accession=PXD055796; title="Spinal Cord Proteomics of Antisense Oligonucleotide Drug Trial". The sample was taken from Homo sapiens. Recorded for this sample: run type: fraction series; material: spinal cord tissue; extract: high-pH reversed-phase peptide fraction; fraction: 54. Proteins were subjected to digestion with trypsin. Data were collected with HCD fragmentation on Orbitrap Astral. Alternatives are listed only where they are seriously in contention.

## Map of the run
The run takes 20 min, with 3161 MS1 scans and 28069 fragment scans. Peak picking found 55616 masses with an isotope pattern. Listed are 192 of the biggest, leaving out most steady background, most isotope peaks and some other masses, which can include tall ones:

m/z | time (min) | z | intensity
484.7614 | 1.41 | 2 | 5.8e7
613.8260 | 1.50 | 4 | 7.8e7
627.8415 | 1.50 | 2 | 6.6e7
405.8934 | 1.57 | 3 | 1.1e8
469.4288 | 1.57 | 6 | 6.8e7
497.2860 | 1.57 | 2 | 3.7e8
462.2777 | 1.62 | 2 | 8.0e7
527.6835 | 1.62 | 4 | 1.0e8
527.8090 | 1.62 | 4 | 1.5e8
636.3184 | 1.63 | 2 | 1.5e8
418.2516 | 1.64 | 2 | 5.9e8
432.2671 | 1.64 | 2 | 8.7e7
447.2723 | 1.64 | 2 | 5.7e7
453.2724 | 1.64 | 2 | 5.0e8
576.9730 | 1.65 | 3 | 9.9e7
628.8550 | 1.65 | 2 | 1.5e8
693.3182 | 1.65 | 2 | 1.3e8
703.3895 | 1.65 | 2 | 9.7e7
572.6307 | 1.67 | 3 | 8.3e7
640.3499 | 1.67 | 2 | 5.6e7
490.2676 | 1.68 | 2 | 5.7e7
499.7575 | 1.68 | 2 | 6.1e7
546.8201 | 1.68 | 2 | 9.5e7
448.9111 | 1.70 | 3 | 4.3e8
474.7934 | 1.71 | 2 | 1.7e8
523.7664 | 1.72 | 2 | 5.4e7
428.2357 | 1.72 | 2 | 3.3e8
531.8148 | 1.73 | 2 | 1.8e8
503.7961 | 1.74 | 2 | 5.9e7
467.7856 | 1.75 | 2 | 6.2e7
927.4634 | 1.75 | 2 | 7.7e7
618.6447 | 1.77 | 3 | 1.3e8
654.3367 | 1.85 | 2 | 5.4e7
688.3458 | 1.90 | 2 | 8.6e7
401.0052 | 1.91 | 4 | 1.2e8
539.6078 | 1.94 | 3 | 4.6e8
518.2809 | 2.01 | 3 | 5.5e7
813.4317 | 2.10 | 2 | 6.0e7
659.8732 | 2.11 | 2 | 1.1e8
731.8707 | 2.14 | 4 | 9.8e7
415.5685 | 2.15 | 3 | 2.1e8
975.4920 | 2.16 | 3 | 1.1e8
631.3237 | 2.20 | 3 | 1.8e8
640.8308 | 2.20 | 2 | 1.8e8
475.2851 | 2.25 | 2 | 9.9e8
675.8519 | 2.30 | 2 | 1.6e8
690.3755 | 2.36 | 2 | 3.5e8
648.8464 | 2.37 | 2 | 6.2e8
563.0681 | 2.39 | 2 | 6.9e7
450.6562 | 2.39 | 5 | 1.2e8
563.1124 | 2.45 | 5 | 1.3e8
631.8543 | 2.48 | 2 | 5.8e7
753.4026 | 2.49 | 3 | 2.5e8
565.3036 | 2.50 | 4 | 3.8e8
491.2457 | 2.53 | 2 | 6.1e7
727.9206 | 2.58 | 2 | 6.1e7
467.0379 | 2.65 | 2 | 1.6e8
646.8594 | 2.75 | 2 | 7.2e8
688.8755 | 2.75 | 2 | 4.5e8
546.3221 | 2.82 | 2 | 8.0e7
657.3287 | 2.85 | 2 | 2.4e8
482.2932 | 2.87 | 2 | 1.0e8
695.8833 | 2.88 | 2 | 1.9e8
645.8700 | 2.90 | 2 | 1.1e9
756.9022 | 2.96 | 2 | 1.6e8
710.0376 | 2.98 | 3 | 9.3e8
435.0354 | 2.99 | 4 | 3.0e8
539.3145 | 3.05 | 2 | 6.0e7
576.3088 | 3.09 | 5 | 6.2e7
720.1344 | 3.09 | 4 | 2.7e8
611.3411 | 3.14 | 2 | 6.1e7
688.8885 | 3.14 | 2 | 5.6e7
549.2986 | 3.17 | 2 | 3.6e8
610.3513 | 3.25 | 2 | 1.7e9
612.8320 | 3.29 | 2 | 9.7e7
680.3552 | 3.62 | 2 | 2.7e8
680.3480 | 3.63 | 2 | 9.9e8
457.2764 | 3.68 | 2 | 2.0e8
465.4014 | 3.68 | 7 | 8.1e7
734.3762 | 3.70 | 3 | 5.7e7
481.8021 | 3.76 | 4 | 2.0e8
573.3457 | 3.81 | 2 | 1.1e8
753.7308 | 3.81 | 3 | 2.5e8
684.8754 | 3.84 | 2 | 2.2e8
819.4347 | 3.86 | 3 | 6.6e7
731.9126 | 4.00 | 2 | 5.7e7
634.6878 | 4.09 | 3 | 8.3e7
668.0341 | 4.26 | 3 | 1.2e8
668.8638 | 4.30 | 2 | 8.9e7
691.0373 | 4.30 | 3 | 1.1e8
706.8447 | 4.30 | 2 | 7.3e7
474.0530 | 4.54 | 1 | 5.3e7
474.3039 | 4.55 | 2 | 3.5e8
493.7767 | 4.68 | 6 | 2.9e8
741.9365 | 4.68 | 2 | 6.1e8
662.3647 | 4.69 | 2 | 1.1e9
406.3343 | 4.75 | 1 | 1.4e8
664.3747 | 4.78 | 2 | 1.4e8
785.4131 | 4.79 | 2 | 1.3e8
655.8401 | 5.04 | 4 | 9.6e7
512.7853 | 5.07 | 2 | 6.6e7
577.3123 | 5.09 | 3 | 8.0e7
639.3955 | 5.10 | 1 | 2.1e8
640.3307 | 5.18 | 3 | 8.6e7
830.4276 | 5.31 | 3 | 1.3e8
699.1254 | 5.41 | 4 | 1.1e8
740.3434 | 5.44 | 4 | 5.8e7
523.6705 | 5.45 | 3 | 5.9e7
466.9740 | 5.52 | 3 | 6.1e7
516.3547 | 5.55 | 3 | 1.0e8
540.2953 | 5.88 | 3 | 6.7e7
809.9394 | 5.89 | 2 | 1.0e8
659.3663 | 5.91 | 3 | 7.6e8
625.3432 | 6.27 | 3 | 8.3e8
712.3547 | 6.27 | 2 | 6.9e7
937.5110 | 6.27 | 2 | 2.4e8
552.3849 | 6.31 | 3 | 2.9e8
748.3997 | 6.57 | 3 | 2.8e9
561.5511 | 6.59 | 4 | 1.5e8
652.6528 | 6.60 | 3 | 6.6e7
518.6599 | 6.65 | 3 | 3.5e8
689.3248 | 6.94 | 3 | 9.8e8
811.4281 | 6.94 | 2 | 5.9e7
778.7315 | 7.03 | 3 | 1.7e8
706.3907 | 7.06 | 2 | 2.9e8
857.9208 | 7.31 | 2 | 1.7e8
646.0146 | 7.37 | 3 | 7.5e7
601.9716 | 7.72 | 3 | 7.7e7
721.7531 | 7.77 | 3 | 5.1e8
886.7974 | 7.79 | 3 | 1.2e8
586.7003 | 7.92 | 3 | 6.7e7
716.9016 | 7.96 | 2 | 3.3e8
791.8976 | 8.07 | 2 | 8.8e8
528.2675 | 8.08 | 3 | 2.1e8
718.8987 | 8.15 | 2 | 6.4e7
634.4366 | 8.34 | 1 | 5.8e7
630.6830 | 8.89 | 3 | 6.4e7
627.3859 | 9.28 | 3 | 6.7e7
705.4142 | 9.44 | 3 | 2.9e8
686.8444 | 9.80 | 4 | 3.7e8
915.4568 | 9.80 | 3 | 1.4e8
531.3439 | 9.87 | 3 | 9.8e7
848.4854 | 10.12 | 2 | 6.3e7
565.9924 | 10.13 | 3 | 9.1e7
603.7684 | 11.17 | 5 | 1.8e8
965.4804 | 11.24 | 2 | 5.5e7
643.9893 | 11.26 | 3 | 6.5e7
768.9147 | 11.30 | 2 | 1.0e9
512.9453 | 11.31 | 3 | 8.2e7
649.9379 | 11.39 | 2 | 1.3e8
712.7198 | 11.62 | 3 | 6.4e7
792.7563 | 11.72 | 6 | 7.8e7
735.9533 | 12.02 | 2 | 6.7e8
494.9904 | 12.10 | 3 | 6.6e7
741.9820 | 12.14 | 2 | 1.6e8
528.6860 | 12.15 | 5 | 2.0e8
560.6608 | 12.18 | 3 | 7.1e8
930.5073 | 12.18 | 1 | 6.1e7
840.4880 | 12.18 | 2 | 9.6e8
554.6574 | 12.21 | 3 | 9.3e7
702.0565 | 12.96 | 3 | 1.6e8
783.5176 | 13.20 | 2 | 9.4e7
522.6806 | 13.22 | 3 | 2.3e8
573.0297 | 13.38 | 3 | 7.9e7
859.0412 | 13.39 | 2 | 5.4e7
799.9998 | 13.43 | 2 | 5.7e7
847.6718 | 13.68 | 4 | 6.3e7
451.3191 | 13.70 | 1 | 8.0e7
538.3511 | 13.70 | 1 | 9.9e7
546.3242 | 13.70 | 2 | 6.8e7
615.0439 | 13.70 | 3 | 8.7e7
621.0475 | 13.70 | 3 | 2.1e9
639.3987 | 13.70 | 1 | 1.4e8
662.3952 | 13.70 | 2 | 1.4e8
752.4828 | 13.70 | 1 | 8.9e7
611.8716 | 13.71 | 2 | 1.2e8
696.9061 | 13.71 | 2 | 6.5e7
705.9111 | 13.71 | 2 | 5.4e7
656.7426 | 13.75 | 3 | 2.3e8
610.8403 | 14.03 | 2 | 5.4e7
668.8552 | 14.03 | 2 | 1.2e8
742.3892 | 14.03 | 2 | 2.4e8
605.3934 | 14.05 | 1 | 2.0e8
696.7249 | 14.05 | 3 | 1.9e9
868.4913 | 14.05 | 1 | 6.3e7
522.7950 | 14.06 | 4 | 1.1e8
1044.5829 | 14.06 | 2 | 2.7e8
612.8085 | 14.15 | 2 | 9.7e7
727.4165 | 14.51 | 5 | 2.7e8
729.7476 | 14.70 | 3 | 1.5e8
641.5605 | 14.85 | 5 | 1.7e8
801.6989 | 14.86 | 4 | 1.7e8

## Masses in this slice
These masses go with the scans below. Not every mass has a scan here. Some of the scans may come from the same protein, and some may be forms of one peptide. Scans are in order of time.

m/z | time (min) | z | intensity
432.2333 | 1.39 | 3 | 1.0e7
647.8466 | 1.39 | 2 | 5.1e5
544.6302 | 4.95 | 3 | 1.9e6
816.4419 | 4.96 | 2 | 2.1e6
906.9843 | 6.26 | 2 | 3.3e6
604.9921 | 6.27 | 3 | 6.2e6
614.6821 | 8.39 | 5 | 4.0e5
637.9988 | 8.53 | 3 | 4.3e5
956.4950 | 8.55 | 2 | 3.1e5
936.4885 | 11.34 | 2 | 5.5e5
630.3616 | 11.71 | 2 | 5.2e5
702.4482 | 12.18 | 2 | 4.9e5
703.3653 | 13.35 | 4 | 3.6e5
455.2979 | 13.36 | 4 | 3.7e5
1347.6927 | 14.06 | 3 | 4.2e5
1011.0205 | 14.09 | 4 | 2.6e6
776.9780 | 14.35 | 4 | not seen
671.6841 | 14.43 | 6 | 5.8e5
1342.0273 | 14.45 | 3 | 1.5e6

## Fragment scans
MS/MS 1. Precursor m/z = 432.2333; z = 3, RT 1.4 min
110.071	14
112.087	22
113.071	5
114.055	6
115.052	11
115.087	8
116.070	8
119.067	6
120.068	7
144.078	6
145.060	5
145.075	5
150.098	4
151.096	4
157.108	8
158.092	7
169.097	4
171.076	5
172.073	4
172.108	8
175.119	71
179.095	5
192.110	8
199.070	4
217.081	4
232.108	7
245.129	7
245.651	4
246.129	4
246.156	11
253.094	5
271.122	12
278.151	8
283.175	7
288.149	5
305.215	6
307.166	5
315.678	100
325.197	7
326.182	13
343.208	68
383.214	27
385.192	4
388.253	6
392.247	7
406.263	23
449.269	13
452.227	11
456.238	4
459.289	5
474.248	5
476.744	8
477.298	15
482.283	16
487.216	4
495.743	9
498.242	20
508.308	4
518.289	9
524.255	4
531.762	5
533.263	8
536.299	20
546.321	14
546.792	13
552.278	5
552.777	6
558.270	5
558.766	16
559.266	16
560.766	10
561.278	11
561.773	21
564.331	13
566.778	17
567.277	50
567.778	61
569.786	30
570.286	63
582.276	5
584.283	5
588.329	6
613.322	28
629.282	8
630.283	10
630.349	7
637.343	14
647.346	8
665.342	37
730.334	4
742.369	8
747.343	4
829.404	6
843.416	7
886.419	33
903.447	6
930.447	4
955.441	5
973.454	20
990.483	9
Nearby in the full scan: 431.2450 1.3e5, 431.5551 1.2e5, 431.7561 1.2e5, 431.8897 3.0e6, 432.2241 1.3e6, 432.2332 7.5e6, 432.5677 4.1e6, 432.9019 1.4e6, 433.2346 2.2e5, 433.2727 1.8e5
Likeliest peptide: (+304.21)-SGSEMRPAR
P(correct): 99%
Peak identities: 112.09 (immonium R-NH3), 157.11 (y1-H2O), 158.09 (y1-NH3), 172.11 (y3²⁺), 175.12 (y1), 246.16 (y2), 305.22 (whole tag), 307.17 (y5-NH3²⁺), 315.68 (y5²⁺), 325.20 (y3-H2O), 326.18 (y3-NH3), 343.21 (y3), 392.25 (b1), 449.27 (b2), 452.23 (y8²⁺), 456.24 (int MRPA), 476.74 (b6²⁺), 482.28 (y4-NH3), 508.31 (a3), 518.29 (b3-H2O), 536.30 (b3), 552.28 (b8-NH3²⁺), 552.78 (b8-NH3²⁺ iso1), 613.32 (y5-NH3), 630.35 (y5), 637.34 (a4), 665.34 (b4), 742.37 (y6-NH3), 829.40 (y7-NH3), 886.42 (y8-NH3), 903.45 (y8)

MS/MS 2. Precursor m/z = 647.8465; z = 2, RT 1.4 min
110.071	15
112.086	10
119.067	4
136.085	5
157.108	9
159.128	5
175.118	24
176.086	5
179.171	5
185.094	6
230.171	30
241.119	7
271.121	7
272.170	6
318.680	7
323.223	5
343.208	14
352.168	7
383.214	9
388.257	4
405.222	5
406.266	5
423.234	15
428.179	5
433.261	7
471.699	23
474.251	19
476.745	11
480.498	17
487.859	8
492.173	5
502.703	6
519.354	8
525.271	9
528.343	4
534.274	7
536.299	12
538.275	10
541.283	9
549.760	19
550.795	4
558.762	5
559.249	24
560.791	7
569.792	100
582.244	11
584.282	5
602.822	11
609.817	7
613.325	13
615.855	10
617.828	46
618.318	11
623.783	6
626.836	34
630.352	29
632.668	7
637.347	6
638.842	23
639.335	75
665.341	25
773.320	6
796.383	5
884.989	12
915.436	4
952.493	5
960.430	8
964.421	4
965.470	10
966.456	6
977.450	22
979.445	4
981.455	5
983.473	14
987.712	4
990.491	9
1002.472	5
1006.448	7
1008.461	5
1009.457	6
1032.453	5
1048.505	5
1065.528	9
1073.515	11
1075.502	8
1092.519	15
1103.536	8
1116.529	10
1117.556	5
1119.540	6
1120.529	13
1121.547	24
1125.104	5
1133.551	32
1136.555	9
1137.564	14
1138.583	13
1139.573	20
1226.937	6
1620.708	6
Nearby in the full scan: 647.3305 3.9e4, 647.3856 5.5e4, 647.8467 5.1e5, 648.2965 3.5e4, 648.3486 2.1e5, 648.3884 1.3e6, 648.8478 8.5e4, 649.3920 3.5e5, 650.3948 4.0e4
The same neutral mass as scan 1, in a different charge state and at about the same time. Recurring here: that scan's b3, b4, b6²⁺, y1, y3 and y5.
Likeliest peptide: (+304.21)-SGSEMRPAR
P(correct): 98%
Peak identities: 112.09 (immonium R-NH3), 157.11 (y1-H2O), 175.12 (y1), 343.21 (y3), 476.75 (b6²⁺), 525.27 (b7²⁺), 536.30 (b3), 560.79 (b8²⁺), 613.33 (y5-NH3), 630.35 (y5), 637.35 (a4), 638.84 (precursor-H2O²⁺), 639.34 (precursor-NH3²⁺), 665.34 (b4), 796.38 (b5), 1103.54 (b8-NH3)

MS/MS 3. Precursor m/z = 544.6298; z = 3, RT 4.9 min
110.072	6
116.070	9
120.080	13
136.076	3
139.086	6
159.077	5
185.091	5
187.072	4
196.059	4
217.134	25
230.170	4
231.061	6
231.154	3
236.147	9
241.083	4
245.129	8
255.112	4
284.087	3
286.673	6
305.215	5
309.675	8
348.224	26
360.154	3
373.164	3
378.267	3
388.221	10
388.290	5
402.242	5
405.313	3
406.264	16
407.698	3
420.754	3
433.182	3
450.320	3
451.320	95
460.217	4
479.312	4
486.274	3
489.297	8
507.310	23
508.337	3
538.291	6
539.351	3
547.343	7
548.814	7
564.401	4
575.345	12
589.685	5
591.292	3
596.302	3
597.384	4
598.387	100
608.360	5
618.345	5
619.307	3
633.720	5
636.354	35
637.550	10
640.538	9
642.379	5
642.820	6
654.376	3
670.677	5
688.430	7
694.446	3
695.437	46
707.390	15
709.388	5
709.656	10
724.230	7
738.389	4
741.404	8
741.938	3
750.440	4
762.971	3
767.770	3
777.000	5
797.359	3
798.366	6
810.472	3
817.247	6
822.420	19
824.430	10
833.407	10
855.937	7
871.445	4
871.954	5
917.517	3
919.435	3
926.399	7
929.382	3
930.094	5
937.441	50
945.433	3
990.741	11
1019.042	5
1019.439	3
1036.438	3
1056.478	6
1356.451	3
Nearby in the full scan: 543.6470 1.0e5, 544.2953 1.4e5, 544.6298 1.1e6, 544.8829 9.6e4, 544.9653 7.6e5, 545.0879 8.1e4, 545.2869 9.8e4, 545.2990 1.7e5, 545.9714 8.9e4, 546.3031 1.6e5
Likeliest peptide: (+304.21)-TTEADDPFK(+304.21)
P(correct): 99%
Peak identities: 120.08 (immonium F), 159.08 (int AD-CO), 187.07 (int AD), 217.13 (int PF-CO), 231.06 (int DD), 245.13 (int PF), 305.22 (whole tag), 348.22 (y3²⁺), 360.15 (int DPF), 378.27 (a1), 406.26 (b1), 451.32 (y1), 479.31 (a2), 489.30 (b2-H2O), 507.31 (b2), 598.39 (y2), 608.36 (a3), 618.35 (b3-H2O), 636.35 (b3), 695.44 (y3), 707.39 (b4), 810.47 (y4), 822.42 (b5), 919.44 (b6-H2O), 937.44 (b6)

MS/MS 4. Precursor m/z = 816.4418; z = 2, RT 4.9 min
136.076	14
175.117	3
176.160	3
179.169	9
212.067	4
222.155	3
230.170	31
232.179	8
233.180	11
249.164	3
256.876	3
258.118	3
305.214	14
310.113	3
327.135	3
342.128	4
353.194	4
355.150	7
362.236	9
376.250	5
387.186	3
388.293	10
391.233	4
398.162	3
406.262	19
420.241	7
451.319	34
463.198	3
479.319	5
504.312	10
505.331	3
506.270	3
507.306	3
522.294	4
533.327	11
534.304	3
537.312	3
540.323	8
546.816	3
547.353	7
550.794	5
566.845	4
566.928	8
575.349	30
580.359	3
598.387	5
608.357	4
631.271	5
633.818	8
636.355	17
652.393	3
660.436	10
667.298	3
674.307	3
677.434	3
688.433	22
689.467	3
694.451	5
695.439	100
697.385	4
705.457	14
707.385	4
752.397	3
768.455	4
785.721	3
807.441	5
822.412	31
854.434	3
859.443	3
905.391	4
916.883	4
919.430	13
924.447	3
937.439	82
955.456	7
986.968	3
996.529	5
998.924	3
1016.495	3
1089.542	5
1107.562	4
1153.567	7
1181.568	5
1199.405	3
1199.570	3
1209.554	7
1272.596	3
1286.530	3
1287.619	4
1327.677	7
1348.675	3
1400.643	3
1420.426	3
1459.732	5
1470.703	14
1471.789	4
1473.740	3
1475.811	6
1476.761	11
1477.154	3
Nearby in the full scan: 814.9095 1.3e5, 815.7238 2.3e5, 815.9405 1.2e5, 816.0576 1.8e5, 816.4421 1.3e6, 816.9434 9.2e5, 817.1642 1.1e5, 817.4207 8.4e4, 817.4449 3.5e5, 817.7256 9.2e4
The same neutral mass as scan 3, in a different charge state and at about the same time. Recurring here: that scan's b2, b3, b4, b5, b6, y1, y2 and y3.
Likeliest peptide: (+304.21)-TTEADDPFK(+304.21)
P(correct): 99%
Peak identities: 305.21 (whole tag), 406.26 (b1), 451.32 (y1), 479.32 (a2), 507.31 (b2), 598.39 (y2), 608.36 (a3), 636.36 (b3), 695.44 (y3), 707.39 (b4), 807.44 (precursor-H2O²⁺), 822.41 (b5), 919.43 (b6-H2O), 937.44 (b6), 996.53 (y6), 1016.50 (b7-H2O), 1107.56 (y7-H2O), 1153.57 (a8), 1181.57 (b8)

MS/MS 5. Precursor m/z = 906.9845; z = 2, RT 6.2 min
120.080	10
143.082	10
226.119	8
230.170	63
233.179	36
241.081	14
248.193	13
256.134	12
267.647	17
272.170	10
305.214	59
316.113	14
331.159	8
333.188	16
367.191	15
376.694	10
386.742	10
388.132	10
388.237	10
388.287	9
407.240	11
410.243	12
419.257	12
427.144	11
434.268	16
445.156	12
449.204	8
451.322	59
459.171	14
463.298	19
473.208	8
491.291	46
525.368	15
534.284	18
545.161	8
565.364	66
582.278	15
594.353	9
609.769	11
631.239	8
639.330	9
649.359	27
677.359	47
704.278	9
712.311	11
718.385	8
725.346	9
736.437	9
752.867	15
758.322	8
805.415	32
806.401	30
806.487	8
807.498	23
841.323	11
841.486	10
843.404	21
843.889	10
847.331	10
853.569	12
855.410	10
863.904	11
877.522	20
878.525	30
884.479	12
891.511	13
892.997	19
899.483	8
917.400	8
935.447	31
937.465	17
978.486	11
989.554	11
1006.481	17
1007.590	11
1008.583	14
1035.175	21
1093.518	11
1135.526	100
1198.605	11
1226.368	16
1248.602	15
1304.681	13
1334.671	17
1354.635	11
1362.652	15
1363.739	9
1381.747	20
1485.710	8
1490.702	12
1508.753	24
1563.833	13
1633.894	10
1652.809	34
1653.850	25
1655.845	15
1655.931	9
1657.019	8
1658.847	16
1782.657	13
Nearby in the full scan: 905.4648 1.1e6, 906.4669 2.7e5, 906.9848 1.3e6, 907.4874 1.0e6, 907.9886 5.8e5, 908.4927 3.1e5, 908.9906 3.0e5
Likeliest peptide: (+304.21)-WGEEEAELNK(+304.21)
P(correct): 99%
Peak identities: 305.21 (whole tag), 316.11 (int GEE), 445.16 (int GEEE), 451.32 (y1), 459.17 (int EEEA), 463.30 (a1), 491.29 (b1), 565.36 (y2), 649.36 (a3), 677.36 (b3), 806.40 (b4), 807.50 (y4), 878.53 (y5), 935.45 (b5), 978.49 (a6), 989.55 (y6-H2O), 1006.48 (b6), 1135.53 (b7), 1248.60 (b8), 1304.68 (y9-H2O), 1362.65 (b9)

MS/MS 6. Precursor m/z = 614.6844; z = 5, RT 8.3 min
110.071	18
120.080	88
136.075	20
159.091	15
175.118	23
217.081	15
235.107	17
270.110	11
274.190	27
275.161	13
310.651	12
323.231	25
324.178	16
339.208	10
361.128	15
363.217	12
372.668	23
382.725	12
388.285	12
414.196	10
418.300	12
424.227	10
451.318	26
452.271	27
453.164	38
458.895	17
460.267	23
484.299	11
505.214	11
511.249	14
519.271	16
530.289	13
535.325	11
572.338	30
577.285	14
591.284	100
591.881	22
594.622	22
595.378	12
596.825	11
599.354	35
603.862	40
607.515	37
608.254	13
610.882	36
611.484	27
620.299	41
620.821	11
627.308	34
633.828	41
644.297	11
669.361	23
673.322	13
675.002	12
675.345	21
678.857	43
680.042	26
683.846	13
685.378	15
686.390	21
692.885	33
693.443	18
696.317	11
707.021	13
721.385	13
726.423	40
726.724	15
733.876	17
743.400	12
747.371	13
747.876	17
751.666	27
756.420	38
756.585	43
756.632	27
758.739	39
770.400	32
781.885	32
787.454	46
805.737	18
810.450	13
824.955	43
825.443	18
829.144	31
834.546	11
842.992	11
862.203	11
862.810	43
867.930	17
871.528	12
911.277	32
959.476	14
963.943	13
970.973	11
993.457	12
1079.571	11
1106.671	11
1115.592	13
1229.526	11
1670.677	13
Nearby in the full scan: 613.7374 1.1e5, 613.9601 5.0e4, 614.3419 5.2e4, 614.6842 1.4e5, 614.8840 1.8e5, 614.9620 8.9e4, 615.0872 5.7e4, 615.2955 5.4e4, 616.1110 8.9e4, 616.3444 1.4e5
Likeliest peptide: (+304.21)-FPHHDNELAQSEAYFENDC(+57.02)WVR as its M+1 isotope
P(correct): 75%
Other possibilities: something else (25%)
Peak identities: 110.07 (immonium H), 120.08 (immonium F), 136.08 (immonium Y), 159.09 (immonium W), 175.12 (y1), 274.19 (y2), 275.16 (b4³⁺), 310.65 (y4²⁺), 460.27 (y3), 591.28 (b7²⁺), 610.88 (precursor-H2O⁵⁺), 620.30 (y4), 686.39 (b3), 747.37 (b10²⁺), 747.88 (b10²⁺ iso1), 781.89 (b11-H2O²⁺), 963.94 (b14-NH3²⁺)

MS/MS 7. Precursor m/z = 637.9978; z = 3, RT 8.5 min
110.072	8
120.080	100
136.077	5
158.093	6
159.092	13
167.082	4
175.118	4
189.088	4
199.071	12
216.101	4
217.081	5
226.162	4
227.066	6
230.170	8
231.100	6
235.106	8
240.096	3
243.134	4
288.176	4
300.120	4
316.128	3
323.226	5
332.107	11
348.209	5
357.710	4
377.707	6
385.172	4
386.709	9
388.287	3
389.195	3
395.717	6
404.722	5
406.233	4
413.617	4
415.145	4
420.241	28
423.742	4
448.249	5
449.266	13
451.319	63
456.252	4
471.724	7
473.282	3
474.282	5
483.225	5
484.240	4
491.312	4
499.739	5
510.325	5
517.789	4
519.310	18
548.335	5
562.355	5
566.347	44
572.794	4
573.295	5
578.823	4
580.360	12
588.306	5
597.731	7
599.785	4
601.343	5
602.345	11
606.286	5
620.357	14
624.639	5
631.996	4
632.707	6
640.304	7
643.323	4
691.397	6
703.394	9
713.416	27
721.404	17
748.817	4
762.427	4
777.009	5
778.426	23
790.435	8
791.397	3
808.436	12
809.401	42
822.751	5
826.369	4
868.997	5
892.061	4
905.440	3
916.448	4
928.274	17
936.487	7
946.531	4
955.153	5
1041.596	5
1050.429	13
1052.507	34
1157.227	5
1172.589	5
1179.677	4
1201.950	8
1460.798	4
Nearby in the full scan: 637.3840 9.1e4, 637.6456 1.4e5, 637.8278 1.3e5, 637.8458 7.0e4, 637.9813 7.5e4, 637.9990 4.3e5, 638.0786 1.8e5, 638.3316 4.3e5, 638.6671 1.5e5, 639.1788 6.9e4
Likeliest peptide: (+304.21)-DVTTSEDFFDK(+304.21)
P(correct): 99%
Peak identities: 120.08 (immonium F), 189.09 (int TS), 199.07 (int SE-H2O), 217.08 (int SE), 226.16 (y1²⁺), 332.11 (int SED), 348.21 (y3-H2O²⁺), 420.24 (b1), 451.32 (y1), 491.31 (a2), 519.31 (b2), 548.34 (y2-H2O), 566.35 (y2), 602.35 (b3-H2O), 620.36 (b3), 632.00 (precursor-H2O³⁺), 703.39 (b4-H2O), 713.42 (y3), 721.40 (b4), 808.44 (b5), 1052.51 (b7)

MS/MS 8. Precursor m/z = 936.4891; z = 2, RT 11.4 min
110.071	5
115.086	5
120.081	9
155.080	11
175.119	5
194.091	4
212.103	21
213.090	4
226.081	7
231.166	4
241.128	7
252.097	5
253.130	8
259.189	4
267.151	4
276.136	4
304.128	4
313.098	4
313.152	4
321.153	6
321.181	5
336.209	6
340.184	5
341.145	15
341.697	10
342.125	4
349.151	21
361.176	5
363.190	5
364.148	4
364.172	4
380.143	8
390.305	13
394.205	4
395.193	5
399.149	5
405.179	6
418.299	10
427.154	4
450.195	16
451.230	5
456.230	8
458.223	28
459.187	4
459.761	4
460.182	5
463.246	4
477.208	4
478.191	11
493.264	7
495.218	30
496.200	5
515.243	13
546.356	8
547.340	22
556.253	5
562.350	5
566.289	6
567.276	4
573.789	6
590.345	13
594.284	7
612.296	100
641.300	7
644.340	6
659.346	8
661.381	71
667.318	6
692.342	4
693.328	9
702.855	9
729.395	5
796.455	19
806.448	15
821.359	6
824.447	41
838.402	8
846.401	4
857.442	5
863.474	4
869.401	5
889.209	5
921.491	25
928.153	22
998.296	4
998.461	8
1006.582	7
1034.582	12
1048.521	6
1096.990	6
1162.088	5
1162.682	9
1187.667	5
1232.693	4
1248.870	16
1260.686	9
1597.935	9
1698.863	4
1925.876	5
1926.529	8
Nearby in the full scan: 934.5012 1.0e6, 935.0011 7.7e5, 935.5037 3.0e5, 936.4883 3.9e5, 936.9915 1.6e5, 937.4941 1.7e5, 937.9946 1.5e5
Likeliest peptide: (+304.21)-LENYPIPEPGPNEV
P(correct): 99%
Peak identities: 340.18 (int IPE), 341.15 (int PNE), 361.18 (y3), 390.31 (a1), 418.30 (b1), 458.22 (y4), 495.22 (int PGPNE), 515.24 (y5), 547.34 (b2), 594.28 (y6-H2O), 612.30 (y6), 661.38 (b3), 796.46 (a4), 806.45 (b4-H2O), 821.36 (y8-NH3), 824.45 (b4), 838.40 (y8), 921.49 (b5), 1006.58 (a6), 1034.58 (b6), 1048.52 (y10), 1260.69 (b8)

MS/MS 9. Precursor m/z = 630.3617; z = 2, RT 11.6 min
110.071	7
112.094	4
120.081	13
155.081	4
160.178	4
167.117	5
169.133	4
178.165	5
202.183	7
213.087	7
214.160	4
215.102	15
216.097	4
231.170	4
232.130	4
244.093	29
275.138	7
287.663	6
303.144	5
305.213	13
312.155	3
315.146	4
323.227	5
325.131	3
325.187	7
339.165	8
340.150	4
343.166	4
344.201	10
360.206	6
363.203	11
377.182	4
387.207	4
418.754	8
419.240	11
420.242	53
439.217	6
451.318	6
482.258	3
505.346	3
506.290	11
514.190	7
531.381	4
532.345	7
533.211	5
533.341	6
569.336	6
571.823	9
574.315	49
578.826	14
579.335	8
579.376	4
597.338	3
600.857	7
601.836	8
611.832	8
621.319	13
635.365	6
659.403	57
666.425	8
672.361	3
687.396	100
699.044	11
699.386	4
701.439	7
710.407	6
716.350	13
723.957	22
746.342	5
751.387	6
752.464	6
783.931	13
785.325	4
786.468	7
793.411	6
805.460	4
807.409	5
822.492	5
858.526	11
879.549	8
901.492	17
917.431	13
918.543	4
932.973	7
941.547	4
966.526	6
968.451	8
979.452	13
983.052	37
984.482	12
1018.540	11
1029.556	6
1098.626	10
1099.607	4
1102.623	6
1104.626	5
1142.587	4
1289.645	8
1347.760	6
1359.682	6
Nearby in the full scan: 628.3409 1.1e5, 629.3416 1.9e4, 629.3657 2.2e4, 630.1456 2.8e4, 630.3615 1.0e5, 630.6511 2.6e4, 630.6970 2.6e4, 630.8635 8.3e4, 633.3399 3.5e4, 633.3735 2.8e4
Likeliest peptide: (+304.21)-DPGLVDQLV
P(correct): 98%
Peak identities: 231.17 (y2), 305.21 (whole tag), 420.24 (b1), 482.26 (int PGLVD), 574.32 (b3), 659.40 (a4), 687.40 (b4), 786.47 (b5), 901.49 (b6), 1029.56 (b7)

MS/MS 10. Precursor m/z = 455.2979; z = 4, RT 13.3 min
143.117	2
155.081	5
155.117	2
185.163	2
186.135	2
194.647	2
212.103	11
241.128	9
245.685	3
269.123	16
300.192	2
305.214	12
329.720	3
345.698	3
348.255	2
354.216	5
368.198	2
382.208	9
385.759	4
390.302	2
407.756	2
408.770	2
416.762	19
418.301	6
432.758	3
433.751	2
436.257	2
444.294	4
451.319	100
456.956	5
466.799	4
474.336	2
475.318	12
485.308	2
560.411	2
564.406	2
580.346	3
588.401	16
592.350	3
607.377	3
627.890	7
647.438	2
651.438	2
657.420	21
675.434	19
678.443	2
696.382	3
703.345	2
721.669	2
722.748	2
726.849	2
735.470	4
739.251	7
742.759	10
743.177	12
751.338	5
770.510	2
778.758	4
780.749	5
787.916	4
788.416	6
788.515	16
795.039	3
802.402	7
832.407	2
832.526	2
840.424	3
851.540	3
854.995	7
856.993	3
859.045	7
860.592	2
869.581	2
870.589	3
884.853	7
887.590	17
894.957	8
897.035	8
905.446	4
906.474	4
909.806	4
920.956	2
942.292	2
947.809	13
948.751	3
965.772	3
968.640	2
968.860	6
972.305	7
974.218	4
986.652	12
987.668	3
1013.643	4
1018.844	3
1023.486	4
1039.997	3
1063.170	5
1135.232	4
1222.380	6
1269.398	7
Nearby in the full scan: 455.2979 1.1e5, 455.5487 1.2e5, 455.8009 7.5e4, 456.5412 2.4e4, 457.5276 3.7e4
Likeliest peptide: (+304.21)-LGLSLVVPGGGIK(+304.21)
P(correct): 99%
Peak identities: 155.08 (int PG), 212.10 (int PGG), 269.12 (int PGGG), 300.19 (int SLV), 305.21 (whole tag), 382.21 (int PGGGI), 390.30 (a1), 416.76 (y6²⁺), 418.30 (b1), 451.32 (y1), 475.32 (b2), 560.41 (a3), 564.41 (y2), 588.40 (b3), 607.38 (y10-NH3²⁺), 647.44 (a4), 657.42 (b4-H2O), 675.43 (b4), 678.44 (y4), 735.47 (y5), 770.51 (b5-H2O), 788.52 (b5), 832.53 (y6), 869.58 (b6-H2O), 887.59 (b6), 968.64 (b7-H2O), 986.65 (b7)

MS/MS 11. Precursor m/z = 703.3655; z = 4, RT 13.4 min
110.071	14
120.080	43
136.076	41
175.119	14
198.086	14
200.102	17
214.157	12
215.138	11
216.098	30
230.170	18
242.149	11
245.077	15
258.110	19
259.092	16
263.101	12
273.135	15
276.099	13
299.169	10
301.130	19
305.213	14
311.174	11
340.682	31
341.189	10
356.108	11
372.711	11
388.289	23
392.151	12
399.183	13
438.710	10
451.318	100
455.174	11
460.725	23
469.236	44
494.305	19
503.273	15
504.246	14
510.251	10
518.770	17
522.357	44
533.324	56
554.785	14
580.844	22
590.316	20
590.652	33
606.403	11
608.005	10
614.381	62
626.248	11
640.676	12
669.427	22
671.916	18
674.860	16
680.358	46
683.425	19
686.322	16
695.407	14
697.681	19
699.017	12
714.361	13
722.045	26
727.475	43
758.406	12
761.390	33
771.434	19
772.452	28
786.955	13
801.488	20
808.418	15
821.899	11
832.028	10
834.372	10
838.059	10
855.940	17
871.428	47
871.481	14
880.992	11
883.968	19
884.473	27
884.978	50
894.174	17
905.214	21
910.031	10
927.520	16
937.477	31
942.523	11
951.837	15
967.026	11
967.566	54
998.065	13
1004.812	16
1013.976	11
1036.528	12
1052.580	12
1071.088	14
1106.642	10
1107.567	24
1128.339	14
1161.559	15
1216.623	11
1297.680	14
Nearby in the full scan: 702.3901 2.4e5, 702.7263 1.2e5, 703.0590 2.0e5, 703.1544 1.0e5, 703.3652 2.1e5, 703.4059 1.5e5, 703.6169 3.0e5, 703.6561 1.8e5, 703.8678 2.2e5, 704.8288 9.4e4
Likeliest peptide: (+304.21)-EVM(+15.99)QEVAQLSQFDEELYK(+304.21)
P(correct): 99%
Peak identities: 120.08 (immonium F), 136.08 (immonium Y), 299.17 (int VAQ), 305.21 (whole tag), 451.32 (y1), 533.32 (b2), 614.38 (y2), 680.36 (b3), 808.42 (b4), 937.48 (precursor³⁺), 1036.53 (b6), 1107.57 (b7)

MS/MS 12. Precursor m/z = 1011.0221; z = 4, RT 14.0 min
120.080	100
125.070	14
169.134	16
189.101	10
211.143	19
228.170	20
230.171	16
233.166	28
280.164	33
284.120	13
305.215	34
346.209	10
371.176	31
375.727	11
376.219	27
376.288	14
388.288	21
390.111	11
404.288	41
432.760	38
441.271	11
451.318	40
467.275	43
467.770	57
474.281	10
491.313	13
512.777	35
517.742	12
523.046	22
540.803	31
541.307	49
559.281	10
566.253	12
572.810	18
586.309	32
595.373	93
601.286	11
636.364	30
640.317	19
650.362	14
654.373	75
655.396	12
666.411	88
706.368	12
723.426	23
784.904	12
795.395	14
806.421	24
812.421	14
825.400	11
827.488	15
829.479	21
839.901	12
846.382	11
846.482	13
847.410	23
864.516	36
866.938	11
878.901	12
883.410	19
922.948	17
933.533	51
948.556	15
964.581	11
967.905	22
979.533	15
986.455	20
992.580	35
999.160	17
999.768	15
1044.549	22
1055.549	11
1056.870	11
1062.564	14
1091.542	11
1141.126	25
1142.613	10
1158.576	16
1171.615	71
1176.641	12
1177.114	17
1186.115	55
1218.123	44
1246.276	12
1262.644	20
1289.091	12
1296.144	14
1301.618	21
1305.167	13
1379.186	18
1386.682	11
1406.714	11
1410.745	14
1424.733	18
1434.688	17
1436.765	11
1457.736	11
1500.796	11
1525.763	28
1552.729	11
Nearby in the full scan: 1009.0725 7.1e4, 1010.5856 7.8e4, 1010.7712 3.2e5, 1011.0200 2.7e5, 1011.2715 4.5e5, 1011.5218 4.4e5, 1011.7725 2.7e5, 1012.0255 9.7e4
Likeliest peptide: (+304.21)-VSYPLC(+57.02)FIFSSPVGC(+57.02)K(+304.21)PEQQMM(+15.99)YAGSK(+304.21) as its M+1 isotope
P(correct): 45%
Other possibilities: (+304.21)-VSYPLC(+57.02)FIFSSPVGC(+57.02)K(+304.21)PEQQM(+15.99)MYAGSK(+304.21) as its M+1 isotope (45%); (+304.21)-VSYPLC(+57.02)FIFSSPVGC(+57.02)K(+304.21)P(+15.99)EQQMMYAGSK(+304.21) as its M+1 isotope (10%)
Peak identities (best match): 120.08 (immonium F), 305.22 (whole tag), 371.18 (int PLC(+57.02)), 376.29 (a1), 404.29 (b1), 451.32 (y1), 491.31 (b2), 595.37 (y3), 636.36 (b3-H2O), 650.36 (int GC(+57.02)K(+304.21)), 654.37 (b3), 666.41 (y4), 795.40 (y11²⁺), 812.42 (y16³⁺), 829.48 (y5), 846.48 (int PVGC(+57.02)K(+304.21)), 864.52 (b5), 1091.54 (y13²⁺), 1171.62 (b7), 1218.12 (y16²⁺), 1296.14 (y18-H2O²⁺), 1305.17 (y18²⁺), 1500.80 (b10-H2O), 1525.76 (y11-CH4SO)

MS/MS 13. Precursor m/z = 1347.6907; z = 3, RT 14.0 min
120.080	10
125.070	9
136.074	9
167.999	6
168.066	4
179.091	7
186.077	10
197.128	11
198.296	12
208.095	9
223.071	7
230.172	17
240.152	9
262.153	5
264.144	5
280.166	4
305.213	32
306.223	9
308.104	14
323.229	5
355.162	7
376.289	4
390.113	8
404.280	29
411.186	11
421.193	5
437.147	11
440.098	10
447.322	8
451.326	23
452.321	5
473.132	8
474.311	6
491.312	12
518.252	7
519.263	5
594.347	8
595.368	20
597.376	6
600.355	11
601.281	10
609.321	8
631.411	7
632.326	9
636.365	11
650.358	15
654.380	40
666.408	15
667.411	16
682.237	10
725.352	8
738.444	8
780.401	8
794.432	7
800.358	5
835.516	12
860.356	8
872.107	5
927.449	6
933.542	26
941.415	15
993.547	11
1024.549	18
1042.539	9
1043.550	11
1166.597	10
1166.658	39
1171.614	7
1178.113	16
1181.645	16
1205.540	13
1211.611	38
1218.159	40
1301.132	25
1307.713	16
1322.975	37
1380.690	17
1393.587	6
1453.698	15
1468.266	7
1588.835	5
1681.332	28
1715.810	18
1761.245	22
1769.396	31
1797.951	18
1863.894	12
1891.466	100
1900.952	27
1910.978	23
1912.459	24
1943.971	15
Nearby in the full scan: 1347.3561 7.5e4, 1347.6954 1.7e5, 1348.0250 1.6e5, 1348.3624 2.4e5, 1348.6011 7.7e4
Likeliest peptide: (+304.21)-VSYPLC(+57.02)FIFSSPVGC(+57.02)K(+304.21)PEQQM(+15.99)MYAGSK(+304.21) as its M+1 isotope
P(correct): 45%
Other possibilities: (+304.21)-VSYPLC(+57.02)FIFSSPVGC(+57.02)K(+304.21)PEQQMM(+15.99)YAGSK(+304.21) as its M+1 isotope (35%); something else (20%)
Peak identities (best match): 120.08 (immonium F), 136.07 (immonium Y), 305.21 (whole tag), 376.29 (a1), 404.28 (b1), 451.33 (y1), 491.31 (b2), 595.37 (y3), 636.37 (b3-H2O), 654.38 (b3), 666.41 (y4), 667.41 (y4 iso1), 1024.55 (b6), 1043.55 (y7-CH4SO), 1171.61 (b7)

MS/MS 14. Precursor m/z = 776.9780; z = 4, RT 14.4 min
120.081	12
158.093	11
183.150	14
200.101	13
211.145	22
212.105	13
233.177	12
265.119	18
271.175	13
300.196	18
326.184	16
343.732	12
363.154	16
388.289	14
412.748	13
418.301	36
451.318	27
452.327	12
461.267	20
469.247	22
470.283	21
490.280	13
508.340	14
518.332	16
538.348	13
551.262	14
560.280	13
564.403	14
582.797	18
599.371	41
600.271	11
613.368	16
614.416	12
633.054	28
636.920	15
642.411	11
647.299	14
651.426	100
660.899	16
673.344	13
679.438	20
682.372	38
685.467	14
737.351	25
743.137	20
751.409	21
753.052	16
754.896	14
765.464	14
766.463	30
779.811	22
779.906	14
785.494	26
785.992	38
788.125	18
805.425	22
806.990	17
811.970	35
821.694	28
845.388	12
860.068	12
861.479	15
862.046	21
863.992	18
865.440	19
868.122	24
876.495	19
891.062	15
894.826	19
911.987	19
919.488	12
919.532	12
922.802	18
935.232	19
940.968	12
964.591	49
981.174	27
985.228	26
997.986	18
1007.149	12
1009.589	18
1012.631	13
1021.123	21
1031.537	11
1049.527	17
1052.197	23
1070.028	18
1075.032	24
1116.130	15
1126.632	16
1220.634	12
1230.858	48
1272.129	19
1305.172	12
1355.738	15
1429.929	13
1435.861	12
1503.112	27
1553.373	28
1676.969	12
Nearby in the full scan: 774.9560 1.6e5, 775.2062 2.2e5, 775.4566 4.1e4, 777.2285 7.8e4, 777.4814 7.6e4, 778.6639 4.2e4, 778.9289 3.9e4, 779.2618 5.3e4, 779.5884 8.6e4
Likeliest peptide: (+304.21)-LPVAPSK(+304.21)PTAPIFLQGLSDLK(+304.21)
P(correct): 99%
Peak identities: 120.08 (immonium F), 418.30 (b1), 451.32 (y1), 564.40 (y2), 614.42 (b3), 642.41 (b7-H2O²⁺), 651.43 (b7²⁺), 679.44 (y3), 685.47 (b4), 766.46 (y4), 785.99 (b10²⁺), 891.06 (b12²⁺), 919.53 (y6-NH3), 964.59 (b13²⁺), 1012.63 (b14-NH3²⁺), 1021.12 (b14²⁺)

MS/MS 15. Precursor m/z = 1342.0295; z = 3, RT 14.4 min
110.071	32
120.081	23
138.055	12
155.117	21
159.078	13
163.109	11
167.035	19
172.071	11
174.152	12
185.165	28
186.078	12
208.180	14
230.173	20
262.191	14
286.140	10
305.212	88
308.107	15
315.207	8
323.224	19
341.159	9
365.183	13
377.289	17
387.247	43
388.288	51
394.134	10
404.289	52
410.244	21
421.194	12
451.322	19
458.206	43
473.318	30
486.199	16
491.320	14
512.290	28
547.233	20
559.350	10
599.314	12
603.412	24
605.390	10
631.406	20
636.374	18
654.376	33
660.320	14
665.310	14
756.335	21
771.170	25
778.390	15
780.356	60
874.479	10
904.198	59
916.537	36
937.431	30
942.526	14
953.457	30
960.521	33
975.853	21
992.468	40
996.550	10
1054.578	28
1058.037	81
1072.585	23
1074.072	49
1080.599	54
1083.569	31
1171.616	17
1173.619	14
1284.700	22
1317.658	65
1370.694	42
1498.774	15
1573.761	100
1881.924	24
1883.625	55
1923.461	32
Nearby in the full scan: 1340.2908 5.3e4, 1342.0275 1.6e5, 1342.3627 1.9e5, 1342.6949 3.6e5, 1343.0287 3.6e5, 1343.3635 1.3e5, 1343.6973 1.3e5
Likeliest peptide: (+304.21)-VSYPLC(+57.02)FIFSSPVGC(+57.02)K(+304.21)PEQQMMYAGSK(+304.21)
P(correct): 90%
Peak identities: 120.08 (immonium F), 404.29 (b1), 421.19 (int LC(+57.02)F), 451.32 (y1), 491.32 (b2), 636.37 (b3-H2O), 654.38 (b3), 778.39 (y11-H2O²⁺), 960.52 (y6), 1083.57 (y13²⁺), 1171.62 (b7), 1284.70 (b8), 1370.69 (y19²⁺), 1573.76 (y11)

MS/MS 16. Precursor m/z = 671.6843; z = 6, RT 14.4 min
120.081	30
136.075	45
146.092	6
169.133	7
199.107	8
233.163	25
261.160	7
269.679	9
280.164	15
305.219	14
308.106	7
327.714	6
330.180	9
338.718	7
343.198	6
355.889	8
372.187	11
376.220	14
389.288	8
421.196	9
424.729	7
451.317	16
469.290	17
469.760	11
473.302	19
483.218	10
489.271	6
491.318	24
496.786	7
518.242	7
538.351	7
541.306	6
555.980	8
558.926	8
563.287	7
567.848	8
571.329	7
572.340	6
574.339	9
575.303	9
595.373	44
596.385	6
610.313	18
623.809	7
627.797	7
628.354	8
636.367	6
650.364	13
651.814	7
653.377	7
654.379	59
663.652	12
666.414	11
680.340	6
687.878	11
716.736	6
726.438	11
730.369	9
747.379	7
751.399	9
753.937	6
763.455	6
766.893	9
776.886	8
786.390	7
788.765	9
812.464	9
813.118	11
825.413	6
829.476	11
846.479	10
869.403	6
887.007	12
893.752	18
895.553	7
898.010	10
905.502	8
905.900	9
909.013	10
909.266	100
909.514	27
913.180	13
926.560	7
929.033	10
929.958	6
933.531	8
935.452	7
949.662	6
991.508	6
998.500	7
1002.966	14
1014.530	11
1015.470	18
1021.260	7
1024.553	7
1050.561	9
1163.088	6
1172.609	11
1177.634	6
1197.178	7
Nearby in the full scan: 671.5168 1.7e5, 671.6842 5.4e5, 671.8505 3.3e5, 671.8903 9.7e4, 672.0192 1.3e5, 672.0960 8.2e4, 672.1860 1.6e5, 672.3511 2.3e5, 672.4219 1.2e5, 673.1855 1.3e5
Likeliest peptide: (+304.21)-VSYPLC(+57.02)FIFSSPVGC(+57.02)K(+304.21)PEQQMMYAGSK(+304.21) as its M+1 isotope
P(correct): 90%
Peak identities: 120.08 (immonium F), 136.08 (immonium Y), 269.68 (y2²⁺), 451.32 (y1), 473.30 (b2-H2O), 483.22 (int PEQQ), 491.32 (b2), 518.24 (int PLC(+57.02)F), 538.35 (y2), 595.37 (y3), 610.31 (y8²⁺), 636.37 (b3-H2O), 650.36 (int GC(+57.02)K(+304.21)), 654.38 (b3), 666.41 (y4), 829.48 (y5), 846.48 (int PVGC(+57.02)K(+304.21)), 1024.55 (b6)

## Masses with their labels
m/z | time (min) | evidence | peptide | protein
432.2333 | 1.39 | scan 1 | (+304.21)-SGSEMRPAR | SORBS1
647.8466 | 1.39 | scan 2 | (+304.21)-SGSEMRPAR | SORBS1
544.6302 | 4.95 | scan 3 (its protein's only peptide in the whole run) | (+304.21)-TTEADDPFK(+304.21) | SMOC1 (rests on one peptide)
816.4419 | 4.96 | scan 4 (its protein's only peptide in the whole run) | (+304.21)-TTEADDPFK(+304.21) | SMOC1 (rests on one peptide)
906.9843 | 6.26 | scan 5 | (+304.21)-WGEEEAELNK(+304.21) | CARS1
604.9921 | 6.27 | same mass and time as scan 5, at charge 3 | (+304.21)-WGEEEAELNK(+304.21) | CARS1
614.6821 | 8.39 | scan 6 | (+304.21)-FPHHDNELAQSEAYFENDC(+57.02)WVR as its M+1 isotope (uncertain) | CARS1, if the peptide is right
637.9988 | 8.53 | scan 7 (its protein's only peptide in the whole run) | (+304.21)-DVTTSEDFFDK(+304.21) | VPS33A (rests on one peptide)
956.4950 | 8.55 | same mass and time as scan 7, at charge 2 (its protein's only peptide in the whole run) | (+304.21)-DVTTSEDFFDK(+304.21) | VPS33A (rests on one peptide)
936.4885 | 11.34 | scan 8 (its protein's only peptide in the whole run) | (+304.21)-LENYPIPEPGPNEV | SORD (rests on one peptide)
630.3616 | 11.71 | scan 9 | (+304.21)-DPGLVDQLV | SARS1
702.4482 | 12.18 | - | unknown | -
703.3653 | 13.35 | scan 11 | (+304.21)-EVM(+15.99)QEVAQLSQFDEELYK(+304.21) | SARS1
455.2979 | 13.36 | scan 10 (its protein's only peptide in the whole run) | (+304.21)-LGLSLVVPGGGIK(+304.21) | NAPG (rests on one peptide)
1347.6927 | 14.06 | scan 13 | (+304.21)-VSYPLC(+57.02)FIFSSPVGC(+57.02)K(+304.21)PEQQM(+15.99)MYAGSK(+304.21) as its M+1 isotope (only a guess) | GMFB (or a close relative), if the peptide is right
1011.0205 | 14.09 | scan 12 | (+304.21)-VSYPLC(+57.02)FIFSSPVGC(+57.02)K(+304.21)PEQQMM(+15.99)YAGSK(+304.21) as its M+1 isotope (site uncertain) | GMFB (or a close relative)
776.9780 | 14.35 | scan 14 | (+304.21)-LPVAPSK(+304.21)PTAPIFLQGLSDLK(+304.21) | MYLK
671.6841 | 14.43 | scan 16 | (+304.21)-VSYPLC(+57.02)FIFSSPVGC(+57.02)K(+304.21)PEQQMMYAGSK(+304.21) as its M+1 isotope | GMFB (or a close relative)
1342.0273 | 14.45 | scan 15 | (+304.21)-VSYPLC(+57.02)FIFSSPVGC(+57.02)K(+304.21)PEQQMMYAGSK(+304.21) | GMFB (or a close relative)

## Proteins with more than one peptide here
- Scans 9 and 11: 2 peptides of Serine--tRNA ligase, cytoplasmic (SARS1, P49591). These scans cover residues 29-37 and 232-249 of its 514 residues.